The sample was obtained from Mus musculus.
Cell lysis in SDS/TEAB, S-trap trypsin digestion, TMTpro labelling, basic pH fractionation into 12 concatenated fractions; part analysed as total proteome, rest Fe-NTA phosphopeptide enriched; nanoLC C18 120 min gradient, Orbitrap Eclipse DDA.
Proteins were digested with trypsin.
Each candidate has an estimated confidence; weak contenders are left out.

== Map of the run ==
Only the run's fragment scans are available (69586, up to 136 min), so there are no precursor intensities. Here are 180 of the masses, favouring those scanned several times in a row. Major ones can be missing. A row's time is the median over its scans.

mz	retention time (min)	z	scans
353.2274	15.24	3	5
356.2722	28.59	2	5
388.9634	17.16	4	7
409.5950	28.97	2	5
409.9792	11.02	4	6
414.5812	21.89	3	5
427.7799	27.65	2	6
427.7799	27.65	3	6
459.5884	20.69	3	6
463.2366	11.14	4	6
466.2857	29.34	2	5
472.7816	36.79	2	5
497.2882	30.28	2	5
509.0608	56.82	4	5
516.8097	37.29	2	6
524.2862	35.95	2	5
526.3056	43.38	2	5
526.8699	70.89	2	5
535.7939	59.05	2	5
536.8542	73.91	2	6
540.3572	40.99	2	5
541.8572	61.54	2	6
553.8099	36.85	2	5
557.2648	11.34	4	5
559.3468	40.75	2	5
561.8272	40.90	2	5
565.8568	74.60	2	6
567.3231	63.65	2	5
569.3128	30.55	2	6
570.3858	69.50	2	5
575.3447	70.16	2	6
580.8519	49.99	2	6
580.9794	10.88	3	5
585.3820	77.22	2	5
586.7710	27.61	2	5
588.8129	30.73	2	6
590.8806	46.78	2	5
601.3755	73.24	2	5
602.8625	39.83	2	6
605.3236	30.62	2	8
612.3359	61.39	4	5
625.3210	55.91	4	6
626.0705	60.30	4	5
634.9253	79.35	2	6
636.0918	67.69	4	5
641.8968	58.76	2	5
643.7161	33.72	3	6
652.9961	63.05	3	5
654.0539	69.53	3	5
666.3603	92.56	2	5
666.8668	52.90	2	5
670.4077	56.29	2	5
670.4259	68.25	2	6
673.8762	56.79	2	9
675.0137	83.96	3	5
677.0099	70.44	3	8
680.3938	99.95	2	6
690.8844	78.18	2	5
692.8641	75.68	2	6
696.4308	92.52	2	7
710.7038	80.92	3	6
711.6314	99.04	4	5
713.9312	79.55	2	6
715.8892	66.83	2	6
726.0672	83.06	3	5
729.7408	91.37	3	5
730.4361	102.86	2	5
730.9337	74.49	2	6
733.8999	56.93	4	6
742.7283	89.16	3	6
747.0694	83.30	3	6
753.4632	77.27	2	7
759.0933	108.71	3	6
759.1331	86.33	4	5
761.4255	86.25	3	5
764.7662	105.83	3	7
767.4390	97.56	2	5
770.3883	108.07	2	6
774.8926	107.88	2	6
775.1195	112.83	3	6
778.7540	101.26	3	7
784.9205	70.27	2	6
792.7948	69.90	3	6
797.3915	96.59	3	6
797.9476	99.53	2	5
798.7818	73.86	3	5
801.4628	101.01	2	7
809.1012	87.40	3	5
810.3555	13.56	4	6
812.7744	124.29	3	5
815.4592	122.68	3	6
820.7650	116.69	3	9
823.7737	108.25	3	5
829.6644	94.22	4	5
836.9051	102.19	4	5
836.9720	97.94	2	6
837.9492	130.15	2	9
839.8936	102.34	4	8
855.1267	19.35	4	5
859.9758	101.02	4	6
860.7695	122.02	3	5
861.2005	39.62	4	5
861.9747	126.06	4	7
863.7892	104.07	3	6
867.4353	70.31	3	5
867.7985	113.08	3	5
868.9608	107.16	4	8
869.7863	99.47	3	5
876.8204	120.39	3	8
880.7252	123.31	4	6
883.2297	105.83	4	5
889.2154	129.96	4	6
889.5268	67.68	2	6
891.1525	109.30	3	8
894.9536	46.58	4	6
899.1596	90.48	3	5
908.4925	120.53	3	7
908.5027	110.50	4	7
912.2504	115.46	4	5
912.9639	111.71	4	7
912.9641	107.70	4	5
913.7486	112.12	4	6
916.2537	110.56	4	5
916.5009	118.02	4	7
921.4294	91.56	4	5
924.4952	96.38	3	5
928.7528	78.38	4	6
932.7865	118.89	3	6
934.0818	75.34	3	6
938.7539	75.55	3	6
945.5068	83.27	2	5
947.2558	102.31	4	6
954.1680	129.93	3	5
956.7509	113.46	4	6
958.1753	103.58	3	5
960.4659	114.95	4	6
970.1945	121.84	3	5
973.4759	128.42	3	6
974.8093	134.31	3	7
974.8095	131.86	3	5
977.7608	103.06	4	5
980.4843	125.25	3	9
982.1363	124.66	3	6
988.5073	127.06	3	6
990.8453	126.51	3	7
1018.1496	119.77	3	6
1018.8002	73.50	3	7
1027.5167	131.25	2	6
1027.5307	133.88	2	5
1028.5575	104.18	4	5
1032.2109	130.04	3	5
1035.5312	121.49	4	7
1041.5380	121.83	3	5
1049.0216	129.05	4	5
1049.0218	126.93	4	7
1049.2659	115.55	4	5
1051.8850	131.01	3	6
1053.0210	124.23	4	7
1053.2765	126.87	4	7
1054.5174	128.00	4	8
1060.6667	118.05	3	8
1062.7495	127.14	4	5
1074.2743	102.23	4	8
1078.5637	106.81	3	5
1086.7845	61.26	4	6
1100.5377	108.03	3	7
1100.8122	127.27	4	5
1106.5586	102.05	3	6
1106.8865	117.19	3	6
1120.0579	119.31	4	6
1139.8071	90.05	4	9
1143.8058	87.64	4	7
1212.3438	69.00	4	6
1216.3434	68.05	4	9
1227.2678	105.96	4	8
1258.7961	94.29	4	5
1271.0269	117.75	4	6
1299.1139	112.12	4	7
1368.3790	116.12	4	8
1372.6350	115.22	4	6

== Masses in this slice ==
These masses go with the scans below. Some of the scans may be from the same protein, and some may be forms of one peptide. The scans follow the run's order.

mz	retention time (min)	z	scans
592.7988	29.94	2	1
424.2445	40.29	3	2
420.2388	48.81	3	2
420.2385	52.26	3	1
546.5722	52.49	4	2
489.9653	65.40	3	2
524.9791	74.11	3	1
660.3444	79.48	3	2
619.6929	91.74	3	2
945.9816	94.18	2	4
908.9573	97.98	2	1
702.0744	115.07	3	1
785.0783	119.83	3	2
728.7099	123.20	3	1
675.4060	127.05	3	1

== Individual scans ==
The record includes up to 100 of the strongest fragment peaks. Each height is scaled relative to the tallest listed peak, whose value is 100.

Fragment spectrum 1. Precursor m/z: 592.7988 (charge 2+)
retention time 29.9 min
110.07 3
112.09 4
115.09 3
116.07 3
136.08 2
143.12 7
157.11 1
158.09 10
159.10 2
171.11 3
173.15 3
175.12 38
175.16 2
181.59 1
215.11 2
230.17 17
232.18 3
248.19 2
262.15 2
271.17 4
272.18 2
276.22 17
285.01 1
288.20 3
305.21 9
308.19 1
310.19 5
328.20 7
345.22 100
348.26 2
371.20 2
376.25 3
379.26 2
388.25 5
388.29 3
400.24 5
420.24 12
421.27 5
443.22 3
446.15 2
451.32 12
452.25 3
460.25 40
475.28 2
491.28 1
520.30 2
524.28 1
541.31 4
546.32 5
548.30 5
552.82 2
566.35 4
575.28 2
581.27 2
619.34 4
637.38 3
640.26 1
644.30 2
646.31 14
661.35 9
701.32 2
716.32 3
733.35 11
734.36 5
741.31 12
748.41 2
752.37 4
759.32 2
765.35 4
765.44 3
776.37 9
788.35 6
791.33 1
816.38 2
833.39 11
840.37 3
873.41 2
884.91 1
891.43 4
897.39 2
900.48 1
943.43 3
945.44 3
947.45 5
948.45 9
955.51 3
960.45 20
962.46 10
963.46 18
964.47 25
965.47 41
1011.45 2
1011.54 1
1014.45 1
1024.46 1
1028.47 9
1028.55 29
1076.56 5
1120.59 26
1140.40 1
Possible identities:
1) (tmtpro)-M(ox)SADDGIR	99%
From: Beta-2-syntrophin (Sntb2, Q61235)
Assignments:
112.09: R-NH3 immonium
157.11: y1-H2O
158.09: y1-NH3
175.12: y1
271.17: y2-NH3
288.20: y2
305.21: intact tag
328.20: y3-NH3
345.22: y3
443.22: y4-NH3
452.25: b1
460.25: y4
475.28: b2-CH4SO
546.32: b3-CH4SO
575.28: y5
646.31: y6
661.35: b4-CH4SO
716.32: y7-NH3
733.35: y7
776.37: b5-CH4SO
833.39: b6-CH4SO
840.37: b5
897.39: b6

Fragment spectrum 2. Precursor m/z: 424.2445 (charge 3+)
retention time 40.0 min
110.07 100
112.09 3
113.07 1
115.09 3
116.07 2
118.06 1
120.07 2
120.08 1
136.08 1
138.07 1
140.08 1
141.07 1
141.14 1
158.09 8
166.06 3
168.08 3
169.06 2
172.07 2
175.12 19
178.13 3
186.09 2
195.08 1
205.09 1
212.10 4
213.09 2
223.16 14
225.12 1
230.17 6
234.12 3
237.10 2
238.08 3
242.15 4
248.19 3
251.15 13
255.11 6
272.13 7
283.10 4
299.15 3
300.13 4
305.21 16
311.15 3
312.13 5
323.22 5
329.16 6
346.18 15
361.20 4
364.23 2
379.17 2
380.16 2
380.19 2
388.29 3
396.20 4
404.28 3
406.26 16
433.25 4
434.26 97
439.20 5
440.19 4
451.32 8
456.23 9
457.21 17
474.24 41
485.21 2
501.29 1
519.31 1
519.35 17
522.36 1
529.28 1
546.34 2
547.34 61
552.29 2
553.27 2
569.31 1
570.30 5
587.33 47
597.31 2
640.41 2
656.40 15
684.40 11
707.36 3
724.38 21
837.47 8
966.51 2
Possible identities:
1) (tmtpro)-ELHIQGNR	99%
From: Ras suppressor protein 1 (Rsu1, Q01730)
Assignments:
110.07: H immonium
112.09: R-NH3 immonium
158.09: y1-NH3
172.07: internal-GN
175.12: y1
186.09: internal-QG
223.16: internal-LH-CO
242.15: internal-IQ
251.15: internal-LH
272.13: y2-NH3
300.13: internal-QGN
305.21: intact tag
329.16: y3-NH3
346.18: y3
364.23: internal-LHI
406.26: a1
434.26: b1
456.23: y4-H2O
457.21: y4-NH3
474.24: y4
519.35: a2
547.34: b2
570.30: y5-NH3
587.33: y5
656.40: a3
684.40: b3
707.36: y6-NH3
724.38: y6
837.47: y7

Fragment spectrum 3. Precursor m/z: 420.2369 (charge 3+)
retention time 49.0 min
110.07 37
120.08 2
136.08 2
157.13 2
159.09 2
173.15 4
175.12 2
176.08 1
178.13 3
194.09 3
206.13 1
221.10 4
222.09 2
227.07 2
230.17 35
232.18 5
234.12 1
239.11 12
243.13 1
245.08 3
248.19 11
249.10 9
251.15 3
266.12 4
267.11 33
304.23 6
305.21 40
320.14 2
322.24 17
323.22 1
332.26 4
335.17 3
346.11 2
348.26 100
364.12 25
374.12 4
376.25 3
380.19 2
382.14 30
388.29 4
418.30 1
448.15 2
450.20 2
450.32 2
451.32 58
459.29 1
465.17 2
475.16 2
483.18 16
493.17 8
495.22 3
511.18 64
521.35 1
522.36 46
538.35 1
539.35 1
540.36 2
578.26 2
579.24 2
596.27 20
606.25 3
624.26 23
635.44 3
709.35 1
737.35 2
Possible identities:
1) (ac)-MFRM(ox)LAK(tmtpro)	60%
2) (ac)-M(ox)FRMLAK(tmtpro)	40%
The fragments leave the site open.
From: Alanine--glyoxylate aminotransferase (Agxt, O35423)
Assignments under the best match:
120.08: F immonium
305.21: intact tag
451.32: y1
522.36: y2
596.27: a4
606.25: b4-H2O
624.26: b4
635.44: y3
709.35: a5
737.35: b5

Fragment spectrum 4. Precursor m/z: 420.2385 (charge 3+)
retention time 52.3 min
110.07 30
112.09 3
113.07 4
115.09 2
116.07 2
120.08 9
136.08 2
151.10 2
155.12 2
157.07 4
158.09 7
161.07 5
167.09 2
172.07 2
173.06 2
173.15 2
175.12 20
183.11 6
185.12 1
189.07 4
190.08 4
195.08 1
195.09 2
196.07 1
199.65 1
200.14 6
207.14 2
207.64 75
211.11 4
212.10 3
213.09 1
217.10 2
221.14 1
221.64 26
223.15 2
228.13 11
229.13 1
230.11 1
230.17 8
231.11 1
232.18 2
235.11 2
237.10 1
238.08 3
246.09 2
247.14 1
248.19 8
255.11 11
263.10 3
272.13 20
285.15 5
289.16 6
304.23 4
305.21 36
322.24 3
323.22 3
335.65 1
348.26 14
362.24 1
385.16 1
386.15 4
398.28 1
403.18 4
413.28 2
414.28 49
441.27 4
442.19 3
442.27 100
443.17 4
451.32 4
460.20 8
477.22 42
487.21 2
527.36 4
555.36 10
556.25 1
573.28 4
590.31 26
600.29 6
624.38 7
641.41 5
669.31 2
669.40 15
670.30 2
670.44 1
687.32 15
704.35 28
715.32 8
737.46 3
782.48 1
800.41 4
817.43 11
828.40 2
Possible identities:
1) (tmtpro)-HLNLGMNR	99%
From: Ras suppressor protein 1 (Rsu1, Q01730)
Assignments:
110.07: H immonium
112.09: R-NH3 immonium
158.09: y1-NH3
161.07: internal-GM-CO
175.12: y1
189.07: internal-GM
200.14: internal-LN-CO
221.64: b1^2
228.13: internal-LN
246.09: internal-MN
272.13: y2-NH3
285.15: internal-NLG
289.16: y2
305.21: intact tag
403.18: y3-NH3
414.28: a1
442.27: b1
460.20: y4-NH3
477.22: y4
527.36: a2
555.36: b2
573.28: y5-NH3
590.31: y5
641.41: a3
669.40: b3
687.32: y6-NH3
704.35: y6
782.48: b4
800.41: y7-NH3
817.43: y7

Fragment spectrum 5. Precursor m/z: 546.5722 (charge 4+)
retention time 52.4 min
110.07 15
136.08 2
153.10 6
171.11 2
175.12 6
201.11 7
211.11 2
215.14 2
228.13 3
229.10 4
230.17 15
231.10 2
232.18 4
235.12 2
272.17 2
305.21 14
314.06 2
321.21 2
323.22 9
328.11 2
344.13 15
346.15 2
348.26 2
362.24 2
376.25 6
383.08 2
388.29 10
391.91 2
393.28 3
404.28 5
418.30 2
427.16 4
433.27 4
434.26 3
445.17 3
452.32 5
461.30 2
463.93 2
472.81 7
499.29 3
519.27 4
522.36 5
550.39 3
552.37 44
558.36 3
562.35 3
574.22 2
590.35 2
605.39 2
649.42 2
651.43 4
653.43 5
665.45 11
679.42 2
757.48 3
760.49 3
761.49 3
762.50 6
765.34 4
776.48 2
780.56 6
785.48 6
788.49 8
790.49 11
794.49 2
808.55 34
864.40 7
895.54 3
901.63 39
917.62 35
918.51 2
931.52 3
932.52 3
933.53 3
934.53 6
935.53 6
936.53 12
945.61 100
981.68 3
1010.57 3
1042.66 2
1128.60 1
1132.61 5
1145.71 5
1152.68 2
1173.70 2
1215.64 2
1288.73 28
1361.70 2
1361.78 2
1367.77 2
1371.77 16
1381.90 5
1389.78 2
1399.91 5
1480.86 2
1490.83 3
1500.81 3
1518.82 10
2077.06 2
Possible identities:
1) (tmtpro)-AK(tmtpro)HPMDTEITK(tmtpro)	99%
From: AP-2 complex subunit alpha-2 (Ap2a2, P17427)
Assignments:
110.07: H immonium
201.11: internal-PM-CO
215.14: internal-IT
229.10: internal-PM
231.10: internal-TE
235.12: internal-HP
305.21: intact tag
344.13: internal-PMD
348.26: a1
376.25: b1
391.91: b5^3
445.17: internal-PMDT
463.93: b7^3
552.37: y2
574.22: internal-PMDTE
665.45: y3
776.48: y4-H2O
780.56: a2
794.49: y4
808.55: b2
895.54: y5
917.62: a3
945.61: b3
1010.57: y6
1042.66: b4
1145.71: a5
1173.70: b5
1288.73: b6
1361.78: a7
1371.77: b7-H2O
1389.78: b7
1490.83: a8
1500.81: b8-H2O
1518.82: b8

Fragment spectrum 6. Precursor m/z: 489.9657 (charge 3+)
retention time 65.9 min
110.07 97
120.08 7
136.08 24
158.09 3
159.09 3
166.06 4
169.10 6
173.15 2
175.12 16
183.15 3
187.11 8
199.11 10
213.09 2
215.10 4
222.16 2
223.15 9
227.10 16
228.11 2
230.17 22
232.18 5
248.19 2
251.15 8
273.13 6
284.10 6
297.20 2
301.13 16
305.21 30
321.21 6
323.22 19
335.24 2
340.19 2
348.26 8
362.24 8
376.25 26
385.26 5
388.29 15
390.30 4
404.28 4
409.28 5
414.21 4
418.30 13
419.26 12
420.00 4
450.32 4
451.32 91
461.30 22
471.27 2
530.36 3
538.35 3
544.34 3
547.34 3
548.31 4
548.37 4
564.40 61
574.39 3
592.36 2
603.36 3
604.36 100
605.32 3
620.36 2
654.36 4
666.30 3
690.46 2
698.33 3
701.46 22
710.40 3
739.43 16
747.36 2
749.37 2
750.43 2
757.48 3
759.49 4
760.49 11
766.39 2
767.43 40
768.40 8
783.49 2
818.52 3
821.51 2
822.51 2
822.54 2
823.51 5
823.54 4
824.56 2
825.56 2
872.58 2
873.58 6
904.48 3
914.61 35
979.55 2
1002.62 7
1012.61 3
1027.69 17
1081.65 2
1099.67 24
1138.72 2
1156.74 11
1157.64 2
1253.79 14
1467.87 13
Possible identities:
1) (tmtpro)-AIDYHLK(tmtpro)	98%
From: G-protein-signaling modulator 2 (Gpsm2, Q8VDU0)
Assignments:
110.07: H immonium
136.08: Y immonium
223.15: internal-HL-CO
251.15: internal-HL
273.13: internal-YH-CO
301.13: internal-YH
305.21: intact tag
348.26: a1
376.25: b1
414.21: internal-YHL
451.32: y1
564.40: y2
604.36: b3
701.46: y3
739.43: a4
767.43: b4
904.48: b5
979.55: y5
1467.87: precursor

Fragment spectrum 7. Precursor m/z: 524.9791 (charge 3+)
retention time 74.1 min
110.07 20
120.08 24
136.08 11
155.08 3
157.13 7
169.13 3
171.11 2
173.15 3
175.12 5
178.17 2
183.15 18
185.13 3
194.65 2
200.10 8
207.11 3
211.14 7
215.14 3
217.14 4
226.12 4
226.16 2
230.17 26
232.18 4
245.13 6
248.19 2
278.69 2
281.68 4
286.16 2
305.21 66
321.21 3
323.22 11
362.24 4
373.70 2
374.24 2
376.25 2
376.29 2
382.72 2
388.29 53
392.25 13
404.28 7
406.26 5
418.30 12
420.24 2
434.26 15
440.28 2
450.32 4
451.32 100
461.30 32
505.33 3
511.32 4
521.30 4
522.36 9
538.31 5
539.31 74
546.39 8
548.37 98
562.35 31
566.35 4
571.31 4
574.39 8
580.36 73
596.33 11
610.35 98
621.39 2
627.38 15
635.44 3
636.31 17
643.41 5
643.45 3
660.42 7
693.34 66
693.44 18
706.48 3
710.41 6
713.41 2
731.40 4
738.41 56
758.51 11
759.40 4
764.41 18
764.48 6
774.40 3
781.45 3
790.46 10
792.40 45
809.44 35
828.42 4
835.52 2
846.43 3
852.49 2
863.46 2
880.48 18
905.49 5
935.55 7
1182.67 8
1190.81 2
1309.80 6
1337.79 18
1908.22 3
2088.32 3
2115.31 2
Possible identities:
1) (tmtpro)-SFAQAAIEK(tmtpro)	99%
From: Isoleucine--tRNA ligase, mitochondrial (Iars2, Q8BIJ6)
Assignments:
120.08: F immonium
157.13: internal-AI-CO
185.13: internal-AI
200.10: internal-AQ
226.16: y1^2
281.68: y2-H2O^2
305.21: intact tag
374.24: y4-NH3^2
392.25: b1
451.32: y1
511.32: a2
521.30: b2-H2O
539.31: b2
562.35: y2-H2O
580.36: y2
610.35: b3
693.44: y3
710.41: a4
738.41: b4
764.48: y4
781.45: a5
809.44: b5
835.52: y5
852.49: a6
863.46: b6-NH3
880.48: b6

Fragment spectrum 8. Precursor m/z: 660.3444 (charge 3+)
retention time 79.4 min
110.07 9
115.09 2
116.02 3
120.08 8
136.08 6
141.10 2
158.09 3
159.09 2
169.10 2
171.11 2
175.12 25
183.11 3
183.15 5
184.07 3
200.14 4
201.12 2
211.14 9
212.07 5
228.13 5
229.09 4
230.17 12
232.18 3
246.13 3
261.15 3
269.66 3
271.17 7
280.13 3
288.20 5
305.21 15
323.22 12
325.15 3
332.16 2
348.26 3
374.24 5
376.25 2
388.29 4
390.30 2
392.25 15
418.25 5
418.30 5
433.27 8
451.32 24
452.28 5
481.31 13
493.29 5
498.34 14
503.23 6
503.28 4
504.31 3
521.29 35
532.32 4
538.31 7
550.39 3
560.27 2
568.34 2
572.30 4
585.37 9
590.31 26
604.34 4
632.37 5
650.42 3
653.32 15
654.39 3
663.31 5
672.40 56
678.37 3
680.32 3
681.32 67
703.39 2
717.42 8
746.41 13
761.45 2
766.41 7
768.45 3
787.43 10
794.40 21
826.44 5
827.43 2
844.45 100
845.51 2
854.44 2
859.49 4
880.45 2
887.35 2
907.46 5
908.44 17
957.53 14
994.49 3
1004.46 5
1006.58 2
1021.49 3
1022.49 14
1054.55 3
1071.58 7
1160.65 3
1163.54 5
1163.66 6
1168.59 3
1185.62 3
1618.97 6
Possible identities:
1) (tmtpro)-SEC(cam)LNNIGDSSPLIR	99%
From: Transportin-1 (Tnpo1, Q8BFY9)
Assignments:
158.09: y1-NH3
171.11: internal-IG
175.12: y1
183.15: internal-PL-CO
200.14: internal-LN-CO
211.14: internal-PL
228.13: internal-LN
229.09: internal-NN
271.17: y2-NH3
288.20: y2
305.21: intact tag
392.25: b1
481.31: y4-NH3
493.29: a2
498.34: y4
503.28: b2-H2O
521.29: b2
568.34: y5-NH3
585.37: y5
653.32: a3
654.39: y6-H2O
663.31: b3-H2O
672.40: y6
681.32: b3
766.41: a4
787.43: y7
794.40: b4
826.44: y8-H2O
827.43: y8-NH3
844.45: y8
880.45: a5
908.44: b5
957.53: y9
994.49: a6
1022.49: b6
1054.55: y10-NH3
1071.58: y10
1168.59: y11-NH3
1185.62: y11

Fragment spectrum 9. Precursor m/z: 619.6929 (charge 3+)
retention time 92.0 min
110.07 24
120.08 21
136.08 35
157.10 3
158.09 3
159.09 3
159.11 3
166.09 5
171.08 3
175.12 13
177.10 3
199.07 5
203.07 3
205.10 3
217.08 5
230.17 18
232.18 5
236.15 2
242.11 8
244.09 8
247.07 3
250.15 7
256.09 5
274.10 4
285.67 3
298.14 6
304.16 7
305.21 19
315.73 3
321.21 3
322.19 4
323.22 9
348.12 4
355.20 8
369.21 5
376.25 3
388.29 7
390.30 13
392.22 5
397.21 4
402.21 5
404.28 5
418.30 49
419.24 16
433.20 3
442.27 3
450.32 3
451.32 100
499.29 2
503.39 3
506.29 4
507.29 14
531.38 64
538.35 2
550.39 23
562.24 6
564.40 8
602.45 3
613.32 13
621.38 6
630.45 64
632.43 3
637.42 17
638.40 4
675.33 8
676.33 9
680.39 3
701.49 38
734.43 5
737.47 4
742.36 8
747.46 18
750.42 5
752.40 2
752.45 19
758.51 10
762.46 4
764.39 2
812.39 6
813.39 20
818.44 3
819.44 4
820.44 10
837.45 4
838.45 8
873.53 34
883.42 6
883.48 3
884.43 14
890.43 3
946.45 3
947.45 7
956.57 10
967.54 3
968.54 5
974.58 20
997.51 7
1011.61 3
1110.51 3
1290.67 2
Possible identities:
1) (tmtpro)-ILVAGDTMDSVK(tmtpro)	99%
From: AP-2 complex subunit alpha-2 (Ap2a2, P17427)
Assignments:
199.07: internal-DT-H2O
203.07: internal-DS
217.08: internal-DT
244.09: internal-AGD
247.07: internal-MD
256.09: internal-GDT-H2O
274.10: internal-GDT
305.21: intact tag
348.12: internal-DTM
390.30: a1
418.30: b1
451.32: y1
503.39: a2
531.38: b2
550.39: y2
602.45: a3
630.45: b3
637.42: y3
701.49: b4
734.43: y4-H2O
752.45: y4
758.51: b5
873.53: b6
883.48: y5
956.57: b7-H2O
974.58: b7
Looks chimeric with: (tmtpro)-ILTDYGFEGHPFR [z=3] - y1 175.12, y2 322.19, y3 419.24, y5 613.32, b3 632.43, y6 742.36, b4 747.46, y8 946.45, b6 967.54

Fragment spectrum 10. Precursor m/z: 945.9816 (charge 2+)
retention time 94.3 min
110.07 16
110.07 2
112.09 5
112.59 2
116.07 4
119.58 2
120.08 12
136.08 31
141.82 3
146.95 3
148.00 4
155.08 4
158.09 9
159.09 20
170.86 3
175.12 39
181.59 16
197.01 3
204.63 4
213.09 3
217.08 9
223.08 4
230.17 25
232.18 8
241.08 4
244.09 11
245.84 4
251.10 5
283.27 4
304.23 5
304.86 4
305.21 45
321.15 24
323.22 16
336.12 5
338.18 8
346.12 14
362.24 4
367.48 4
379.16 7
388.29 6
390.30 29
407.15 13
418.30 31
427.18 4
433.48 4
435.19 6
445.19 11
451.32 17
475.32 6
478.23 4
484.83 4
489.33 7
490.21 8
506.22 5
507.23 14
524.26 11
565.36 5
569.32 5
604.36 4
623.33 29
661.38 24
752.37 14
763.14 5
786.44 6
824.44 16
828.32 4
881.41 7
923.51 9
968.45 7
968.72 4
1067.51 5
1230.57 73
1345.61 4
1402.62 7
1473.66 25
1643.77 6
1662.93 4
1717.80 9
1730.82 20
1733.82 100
Possible identities:
1) (tmtpro)-IAGDYVSEEVWYR	99%
From: AP-2 complex subunit alpha-2 (Ap2a2, P17427) (or a close relative)
Assignments:
112.09: R-NH3 immonium
136.08: Y immonium
158.09: y1-NH3
159.09: W immonium
175.12: y1
217.08: internal-SE
244.09: internal-AGD
305.21: intact tag
321.15: y2-NH3
336.12: internal-GDY
338.18: y2
346.12: internal-SEE
390.30: a1
407.15: internal-AGDY
418.30: b1
435.19: internal-GDYV
445.19: internal-VSEE
489.33: b2
507.23: y3-NH3
524.26: y3
623.33: y4
661.38: b4
752.37: y5
824.44: b5
881.41: y6
923.51: b6
968.45: y7
1067.51: y8
1230.57: y9
1345.61: y10
1402.62: y11
1473.66: y12

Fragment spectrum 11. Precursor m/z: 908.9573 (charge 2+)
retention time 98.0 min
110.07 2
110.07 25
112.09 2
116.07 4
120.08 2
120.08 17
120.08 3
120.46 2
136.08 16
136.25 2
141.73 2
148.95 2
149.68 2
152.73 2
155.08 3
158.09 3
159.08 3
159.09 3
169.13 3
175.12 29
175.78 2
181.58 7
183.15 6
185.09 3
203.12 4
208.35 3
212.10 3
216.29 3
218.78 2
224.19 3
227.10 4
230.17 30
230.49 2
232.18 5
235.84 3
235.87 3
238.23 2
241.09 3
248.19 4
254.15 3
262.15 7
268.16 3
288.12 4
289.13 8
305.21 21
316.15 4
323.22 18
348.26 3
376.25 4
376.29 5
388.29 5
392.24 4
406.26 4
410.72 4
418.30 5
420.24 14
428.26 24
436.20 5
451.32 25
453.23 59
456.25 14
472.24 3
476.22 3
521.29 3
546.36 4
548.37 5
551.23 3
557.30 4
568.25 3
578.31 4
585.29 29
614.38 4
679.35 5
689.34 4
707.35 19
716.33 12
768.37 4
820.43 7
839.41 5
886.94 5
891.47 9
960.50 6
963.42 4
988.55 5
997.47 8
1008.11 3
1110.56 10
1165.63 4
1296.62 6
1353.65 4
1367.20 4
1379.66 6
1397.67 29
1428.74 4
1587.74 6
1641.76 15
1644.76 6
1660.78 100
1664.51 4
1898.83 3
Possible identities:
1) (tmtpro)-DTGELASASLDFMR	99%
From: Protein virilizer homolog (Virma, A2AIV2)
Assignments:
112.09: R-NH3 immonium
120.08: F immonium
158.09: y1-NH3
175.12: y1
288.12: internal-TGE
289.13: y2-NH3
305.21: intact tag
316.15: internal-SLD
392.24: a1
420.24: b1
436.20: y3-NH3
453.23: y3
521.29: b2
551.23: y4-NH3
568.25: y4
578.31: b3
679.35: a4
689.34: b4-H2O
707.35: b4
768.37: y6
820.43: b5
839.41: y7
891.47: b6
960.50: b7-H2O
997.47: y9
1110.56: y10
1296.62: y12
1379.66: y13-H2O
1397.67: y13

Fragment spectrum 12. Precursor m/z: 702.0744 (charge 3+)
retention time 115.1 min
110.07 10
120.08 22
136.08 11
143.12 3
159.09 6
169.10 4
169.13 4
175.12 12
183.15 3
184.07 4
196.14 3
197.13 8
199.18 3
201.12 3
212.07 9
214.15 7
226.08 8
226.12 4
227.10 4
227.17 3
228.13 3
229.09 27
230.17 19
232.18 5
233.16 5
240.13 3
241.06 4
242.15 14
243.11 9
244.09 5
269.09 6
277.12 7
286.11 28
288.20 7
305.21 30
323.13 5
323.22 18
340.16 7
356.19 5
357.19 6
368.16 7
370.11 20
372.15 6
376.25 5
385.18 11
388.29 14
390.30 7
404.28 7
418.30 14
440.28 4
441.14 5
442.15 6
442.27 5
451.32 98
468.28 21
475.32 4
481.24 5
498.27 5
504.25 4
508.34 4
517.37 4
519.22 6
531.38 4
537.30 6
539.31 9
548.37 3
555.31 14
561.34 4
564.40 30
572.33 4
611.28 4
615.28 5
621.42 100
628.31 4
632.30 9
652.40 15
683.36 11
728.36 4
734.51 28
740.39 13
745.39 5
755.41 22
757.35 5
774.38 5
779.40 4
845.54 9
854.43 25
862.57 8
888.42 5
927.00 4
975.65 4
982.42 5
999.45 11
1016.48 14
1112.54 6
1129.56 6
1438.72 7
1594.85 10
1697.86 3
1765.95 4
Possible identities:
1) NNGVLFENQLLQIGLK(tmtpro)	99%
From: AP-2 complex subunit alpha-2 (Ap2a2, P17427)
Assignments:
120.08: F immonium
199.18: internal-LL-CO
212.07: b2-NH3
214.15: internal-QL-CO
226.08: internal-EN-H2O
227.17: internal-LL
229.09: b2
242.15: internal-QL
243.11: internal-NQ
244.09: internal-EN
269.09: b3-NH3
277.12: internal-FE
286.11: b3
305.21: intact tag
356.19: internal-NQL
357.19: a4
368.16: b4-NH3
372.15: internal-ENQ
385.18: b4
451.32: y1
481.24: b5-NH3
498.27: b5
504.25: internal-LFEN
519.22: internal-FENQ
564.40: y2
621.42: y3
628.31: b6-NH3
734.51: y4
757.35: b7-NH3
774.38: b7
845.54: y5-NH3
862.57: y5
888.42: b8
975.65: y6
999.45: b9-NH3
1016.48: b9
1112.54: b10-NH3
1129.56: b10

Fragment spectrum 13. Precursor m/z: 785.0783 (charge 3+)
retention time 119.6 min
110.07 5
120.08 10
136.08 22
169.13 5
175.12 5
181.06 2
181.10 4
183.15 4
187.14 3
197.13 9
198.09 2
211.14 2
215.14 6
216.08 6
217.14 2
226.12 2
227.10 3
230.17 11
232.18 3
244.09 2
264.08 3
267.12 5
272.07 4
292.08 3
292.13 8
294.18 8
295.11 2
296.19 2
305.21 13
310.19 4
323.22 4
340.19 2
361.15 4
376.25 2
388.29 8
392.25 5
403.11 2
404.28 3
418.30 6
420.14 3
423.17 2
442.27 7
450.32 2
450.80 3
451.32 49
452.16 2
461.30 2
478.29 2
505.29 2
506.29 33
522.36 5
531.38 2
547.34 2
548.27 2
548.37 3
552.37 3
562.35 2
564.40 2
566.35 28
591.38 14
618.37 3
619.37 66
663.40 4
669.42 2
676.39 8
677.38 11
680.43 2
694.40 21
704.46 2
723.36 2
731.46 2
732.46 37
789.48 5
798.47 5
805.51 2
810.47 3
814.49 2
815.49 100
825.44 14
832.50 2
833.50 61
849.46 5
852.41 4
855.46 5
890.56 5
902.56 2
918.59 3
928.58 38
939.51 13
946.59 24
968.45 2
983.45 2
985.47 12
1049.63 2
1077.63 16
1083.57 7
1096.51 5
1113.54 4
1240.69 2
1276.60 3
Possible identities:
1) (tmtpro)-SNILTLMYQC(cam)MQDK(tmtpro)	99%
From: Transportin-1 (Tnpo1, Q8BFY9)
Assignments:
136.08: Y immonium
187.14: internal-LT-CO
197.13: internal-LT-H2O
215.14: internal-LT
244.09: internal-QD
264.08: internal-C(cam)M-CO
267.12: internal-MY-CO
292.08: internal-C(cam)M
292.13: internal-YQ
295.11: internal-MY
305.21: intact tag
392.25: b1
420.14: internal-QC(cam)M
423.17: internal-MYQ
451.32: y1
452.16: internal-YQC(cam)
478.29: a2
506.29: b2
548.27: y6-H2O^2
566.35: y2
591.38: a3
619.37: b3
676.39: y3-H2O
677.38: y3-NH3
694.40: y3
704.46: a4
732.46: b4
805.51: a5
815.49: b5-H2O
825.44: y4
833.50: b5
918.59: a6
928.58: b6-H2O
946.59: b6
968.45: y5-NH3
985.47: y5
1049.63: a7
1077.63: b7
1096.51: y6-NH3
1113.54: y6
1240.69: b8
1276.60: y7

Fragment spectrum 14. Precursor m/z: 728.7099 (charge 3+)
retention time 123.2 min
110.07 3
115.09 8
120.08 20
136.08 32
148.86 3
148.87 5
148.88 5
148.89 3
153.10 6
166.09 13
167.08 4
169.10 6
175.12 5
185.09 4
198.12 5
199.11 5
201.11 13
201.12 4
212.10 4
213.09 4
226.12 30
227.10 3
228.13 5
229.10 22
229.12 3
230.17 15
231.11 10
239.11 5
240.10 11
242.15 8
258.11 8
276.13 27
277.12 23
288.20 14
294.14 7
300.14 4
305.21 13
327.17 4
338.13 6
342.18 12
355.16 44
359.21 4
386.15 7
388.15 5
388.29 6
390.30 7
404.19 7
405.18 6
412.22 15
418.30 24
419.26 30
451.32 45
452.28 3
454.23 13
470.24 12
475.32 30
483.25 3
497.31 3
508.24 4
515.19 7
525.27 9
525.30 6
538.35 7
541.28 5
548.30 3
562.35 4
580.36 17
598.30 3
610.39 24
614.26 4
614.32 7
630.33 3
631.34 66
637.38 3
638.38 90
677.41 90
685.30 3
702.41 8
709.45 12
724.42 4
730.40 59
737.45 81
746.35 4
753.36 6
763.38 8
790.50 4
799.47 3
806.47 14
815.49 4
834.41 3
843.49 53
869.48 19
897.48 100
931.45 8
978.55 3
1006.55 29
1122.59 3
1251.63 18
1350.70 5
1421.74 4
Possible identities:
1) (tmtpro)-LGYVC(cam)PQEVAPMLQQF	99%
From: Transportin-1 (Tnpo1, Q8BFY9) (or a close relative)
Assignments:
120.08: F immonium
136.08: Y immonium
166.09: y1
276.13: y2-H2O
277.12: y2-NH3
294.14: y2
300.14: internal-APM
305.21: intact tag
342.18: internal-PML
355.16: internal-PQE
386.15: internal-C(cam)PQ
390.30: a1
404.19: y3-H2O
405.18: y3-NH3
418.30: b1
454.23: internal-PQEV
470.24: internal-PMLQ
475.32: b2
515.19: internal-C(cam)PQE
525.27: internal-PQEVA
598.30: internal-PMLQQ
610.39: a3
638.38: b3
709.45: a4
737.45: b4
746.35: y6-NH3
763.38: y6
834.41: y7
869.48: a5
897.48: b5
1122.59: b7
1251.63: b8
1350.70: b9
1421.74: b10

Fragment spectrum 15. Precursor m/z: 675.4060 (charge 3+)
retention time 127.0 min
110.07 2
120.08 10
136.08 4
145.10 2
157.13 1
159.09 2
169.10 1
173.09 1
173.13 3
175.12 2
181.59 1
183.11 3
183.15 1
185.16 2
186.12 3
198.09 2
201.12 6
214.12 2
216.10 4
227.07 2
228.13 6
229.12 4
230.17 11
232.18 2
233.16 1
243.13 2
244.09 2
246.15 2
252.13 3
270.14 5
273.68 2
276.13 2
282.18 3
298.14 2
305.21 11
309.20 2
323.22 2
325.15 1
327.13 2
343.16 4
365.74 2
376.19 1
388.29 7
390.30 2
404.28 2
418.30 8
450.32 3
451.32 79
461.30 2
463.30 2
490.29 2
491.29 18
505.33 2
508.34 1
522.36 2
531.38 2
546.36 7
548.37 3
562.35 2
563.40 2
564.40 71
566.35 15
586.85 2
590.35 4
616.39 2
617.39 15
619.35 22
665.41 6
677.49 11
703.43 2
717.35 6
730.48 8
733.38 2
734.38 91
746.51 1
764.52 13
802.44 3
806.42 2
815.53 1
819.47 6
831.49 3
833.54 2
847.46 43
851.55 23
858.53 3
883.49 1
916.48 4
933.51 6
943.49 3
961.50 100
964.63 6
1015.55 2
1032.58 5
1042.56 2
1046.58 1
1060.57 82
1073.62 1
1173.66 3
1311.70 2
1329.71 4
Possible identities:
1) (tmtpro)-WQDLNVISSLLK(tmtpro)	99%
From: Rho GTPase-activating protein 23 (Arhgap23, Q69ZH9)
Assignments:
159.09: W immonium
173.13: internal-IS-CO
183.11: internal-IS-H2O
186.12: internal-NV-CO
201.12: internal-IS
214.12: internal-NV
216.10: internal-QD-CO
228.13: internal-LN
229.12: internal-DL
244.09: internal-QD
305.21: intact tag
343.16: internal-DLN
451.32: y1
463.30: a1
491.29: b1
564.40: y2
619.35: b2
677.49: y3
703.43: y10^2
717.35: b3-NH3
734.38: b3
746.51: y4-H2O
764.52: y4
819.47: a4
833.54: y5-H2O
847.46: b4
851.55: y5
933.51: a5
943.49: b5-H2O
961.50: b5
964.63: y6
1032.58: a6
1042.56: b6-H2O
1060.57: b6
1173.66: b7
1329.71: b9-H2O
Looks chimeric with: (tmtpro)-LQALQSQVEFLEQSMVDK(tmtpro) [z=4] - b2 546.36, y2 566.35, b3 617.39, y3 665.41, b4 730.48, b5 858.53, y5 883.49, b7 1073.62

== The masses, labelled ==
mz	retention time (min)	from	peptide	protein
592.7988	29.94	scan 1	(tmtpro)-M(ox)SADDGIR	Sntb2
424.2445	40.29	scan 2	(tmtpro)-ELHIQGNR	Rsu1
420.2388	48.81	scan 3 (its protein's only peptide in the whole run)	(ac)-MFRM(ox)LAK(tmtpro) (site uncertain)	Agxt (rests on one peptide)
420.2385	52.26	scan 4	(tmtpro)-HLNLGMNR	Rsu1
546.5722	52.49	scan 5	(tmtpro)-AK(tmtpro)HPMDTEITK(tmtpro)	Ap2a2
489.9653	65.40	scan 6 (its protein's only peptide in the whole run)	(tmtpro)-AIDYHLK(tmtpro)	Gpsm2 (rests on one peptide)
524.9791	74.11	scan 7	(tmtpro)-SFAQAAIEK(tmtpro)	Iars2
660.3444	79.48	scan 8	(tmtpro)-SEC(cam)LNNIGDSSPLIR	Tnpo1
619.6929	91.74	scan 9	(tmtpro)-ILVAGDTMDSVK(tmtpro)	Ap2a2
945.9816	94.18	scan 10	(tmtpro)-IAGDYVSEEVWYR	Ap2a2 (or a close relative)
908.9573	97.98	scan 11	(tmtpro)-DTGELASASLDFMR	Virma
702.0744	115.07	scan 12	NNGVLFENQLLQIGLK(tmtpro)	Ap2a2
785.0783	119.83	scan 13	(tmtpro)-SNILTLMYQC(cam)MQDK(tmtpro)	Tnpo1
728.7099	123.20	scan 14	(tmtpro)-LGYVC(cam)PQEVAPMLQQF	Tnpo1 (or a close relative)
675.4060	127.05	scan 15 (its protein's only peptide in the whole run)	(tmtpro)-WQDLNVISSLLK(tmtpro)	Arhgap23 (rests on one peptide)

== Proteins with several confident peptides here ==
- Scans 2 and 4: 2 peptides of Ras suppressor protein 1 (Rsu1, Q01730). These scans cover residues 90-97 and 184-191 of its 277 residues.
- Scans 5, 9, 10 and 12: 4 peptides of AP-2 complex subunit alpha-2 (Ap2a2, P17427). These scans cover residues 154-165, 451-463, 712-727 and 856-866 of its 938 residues. 1 of the peptides could also come from a close relative.
- Scans 8, 13 and 14: 3 peptides of Transportin-1 (Tnpo1, Q8BFY9). These scans cover residues 101-115, 674-687 and 786-801 of its 898 residues. 1 of the peptides could also come from a close relative.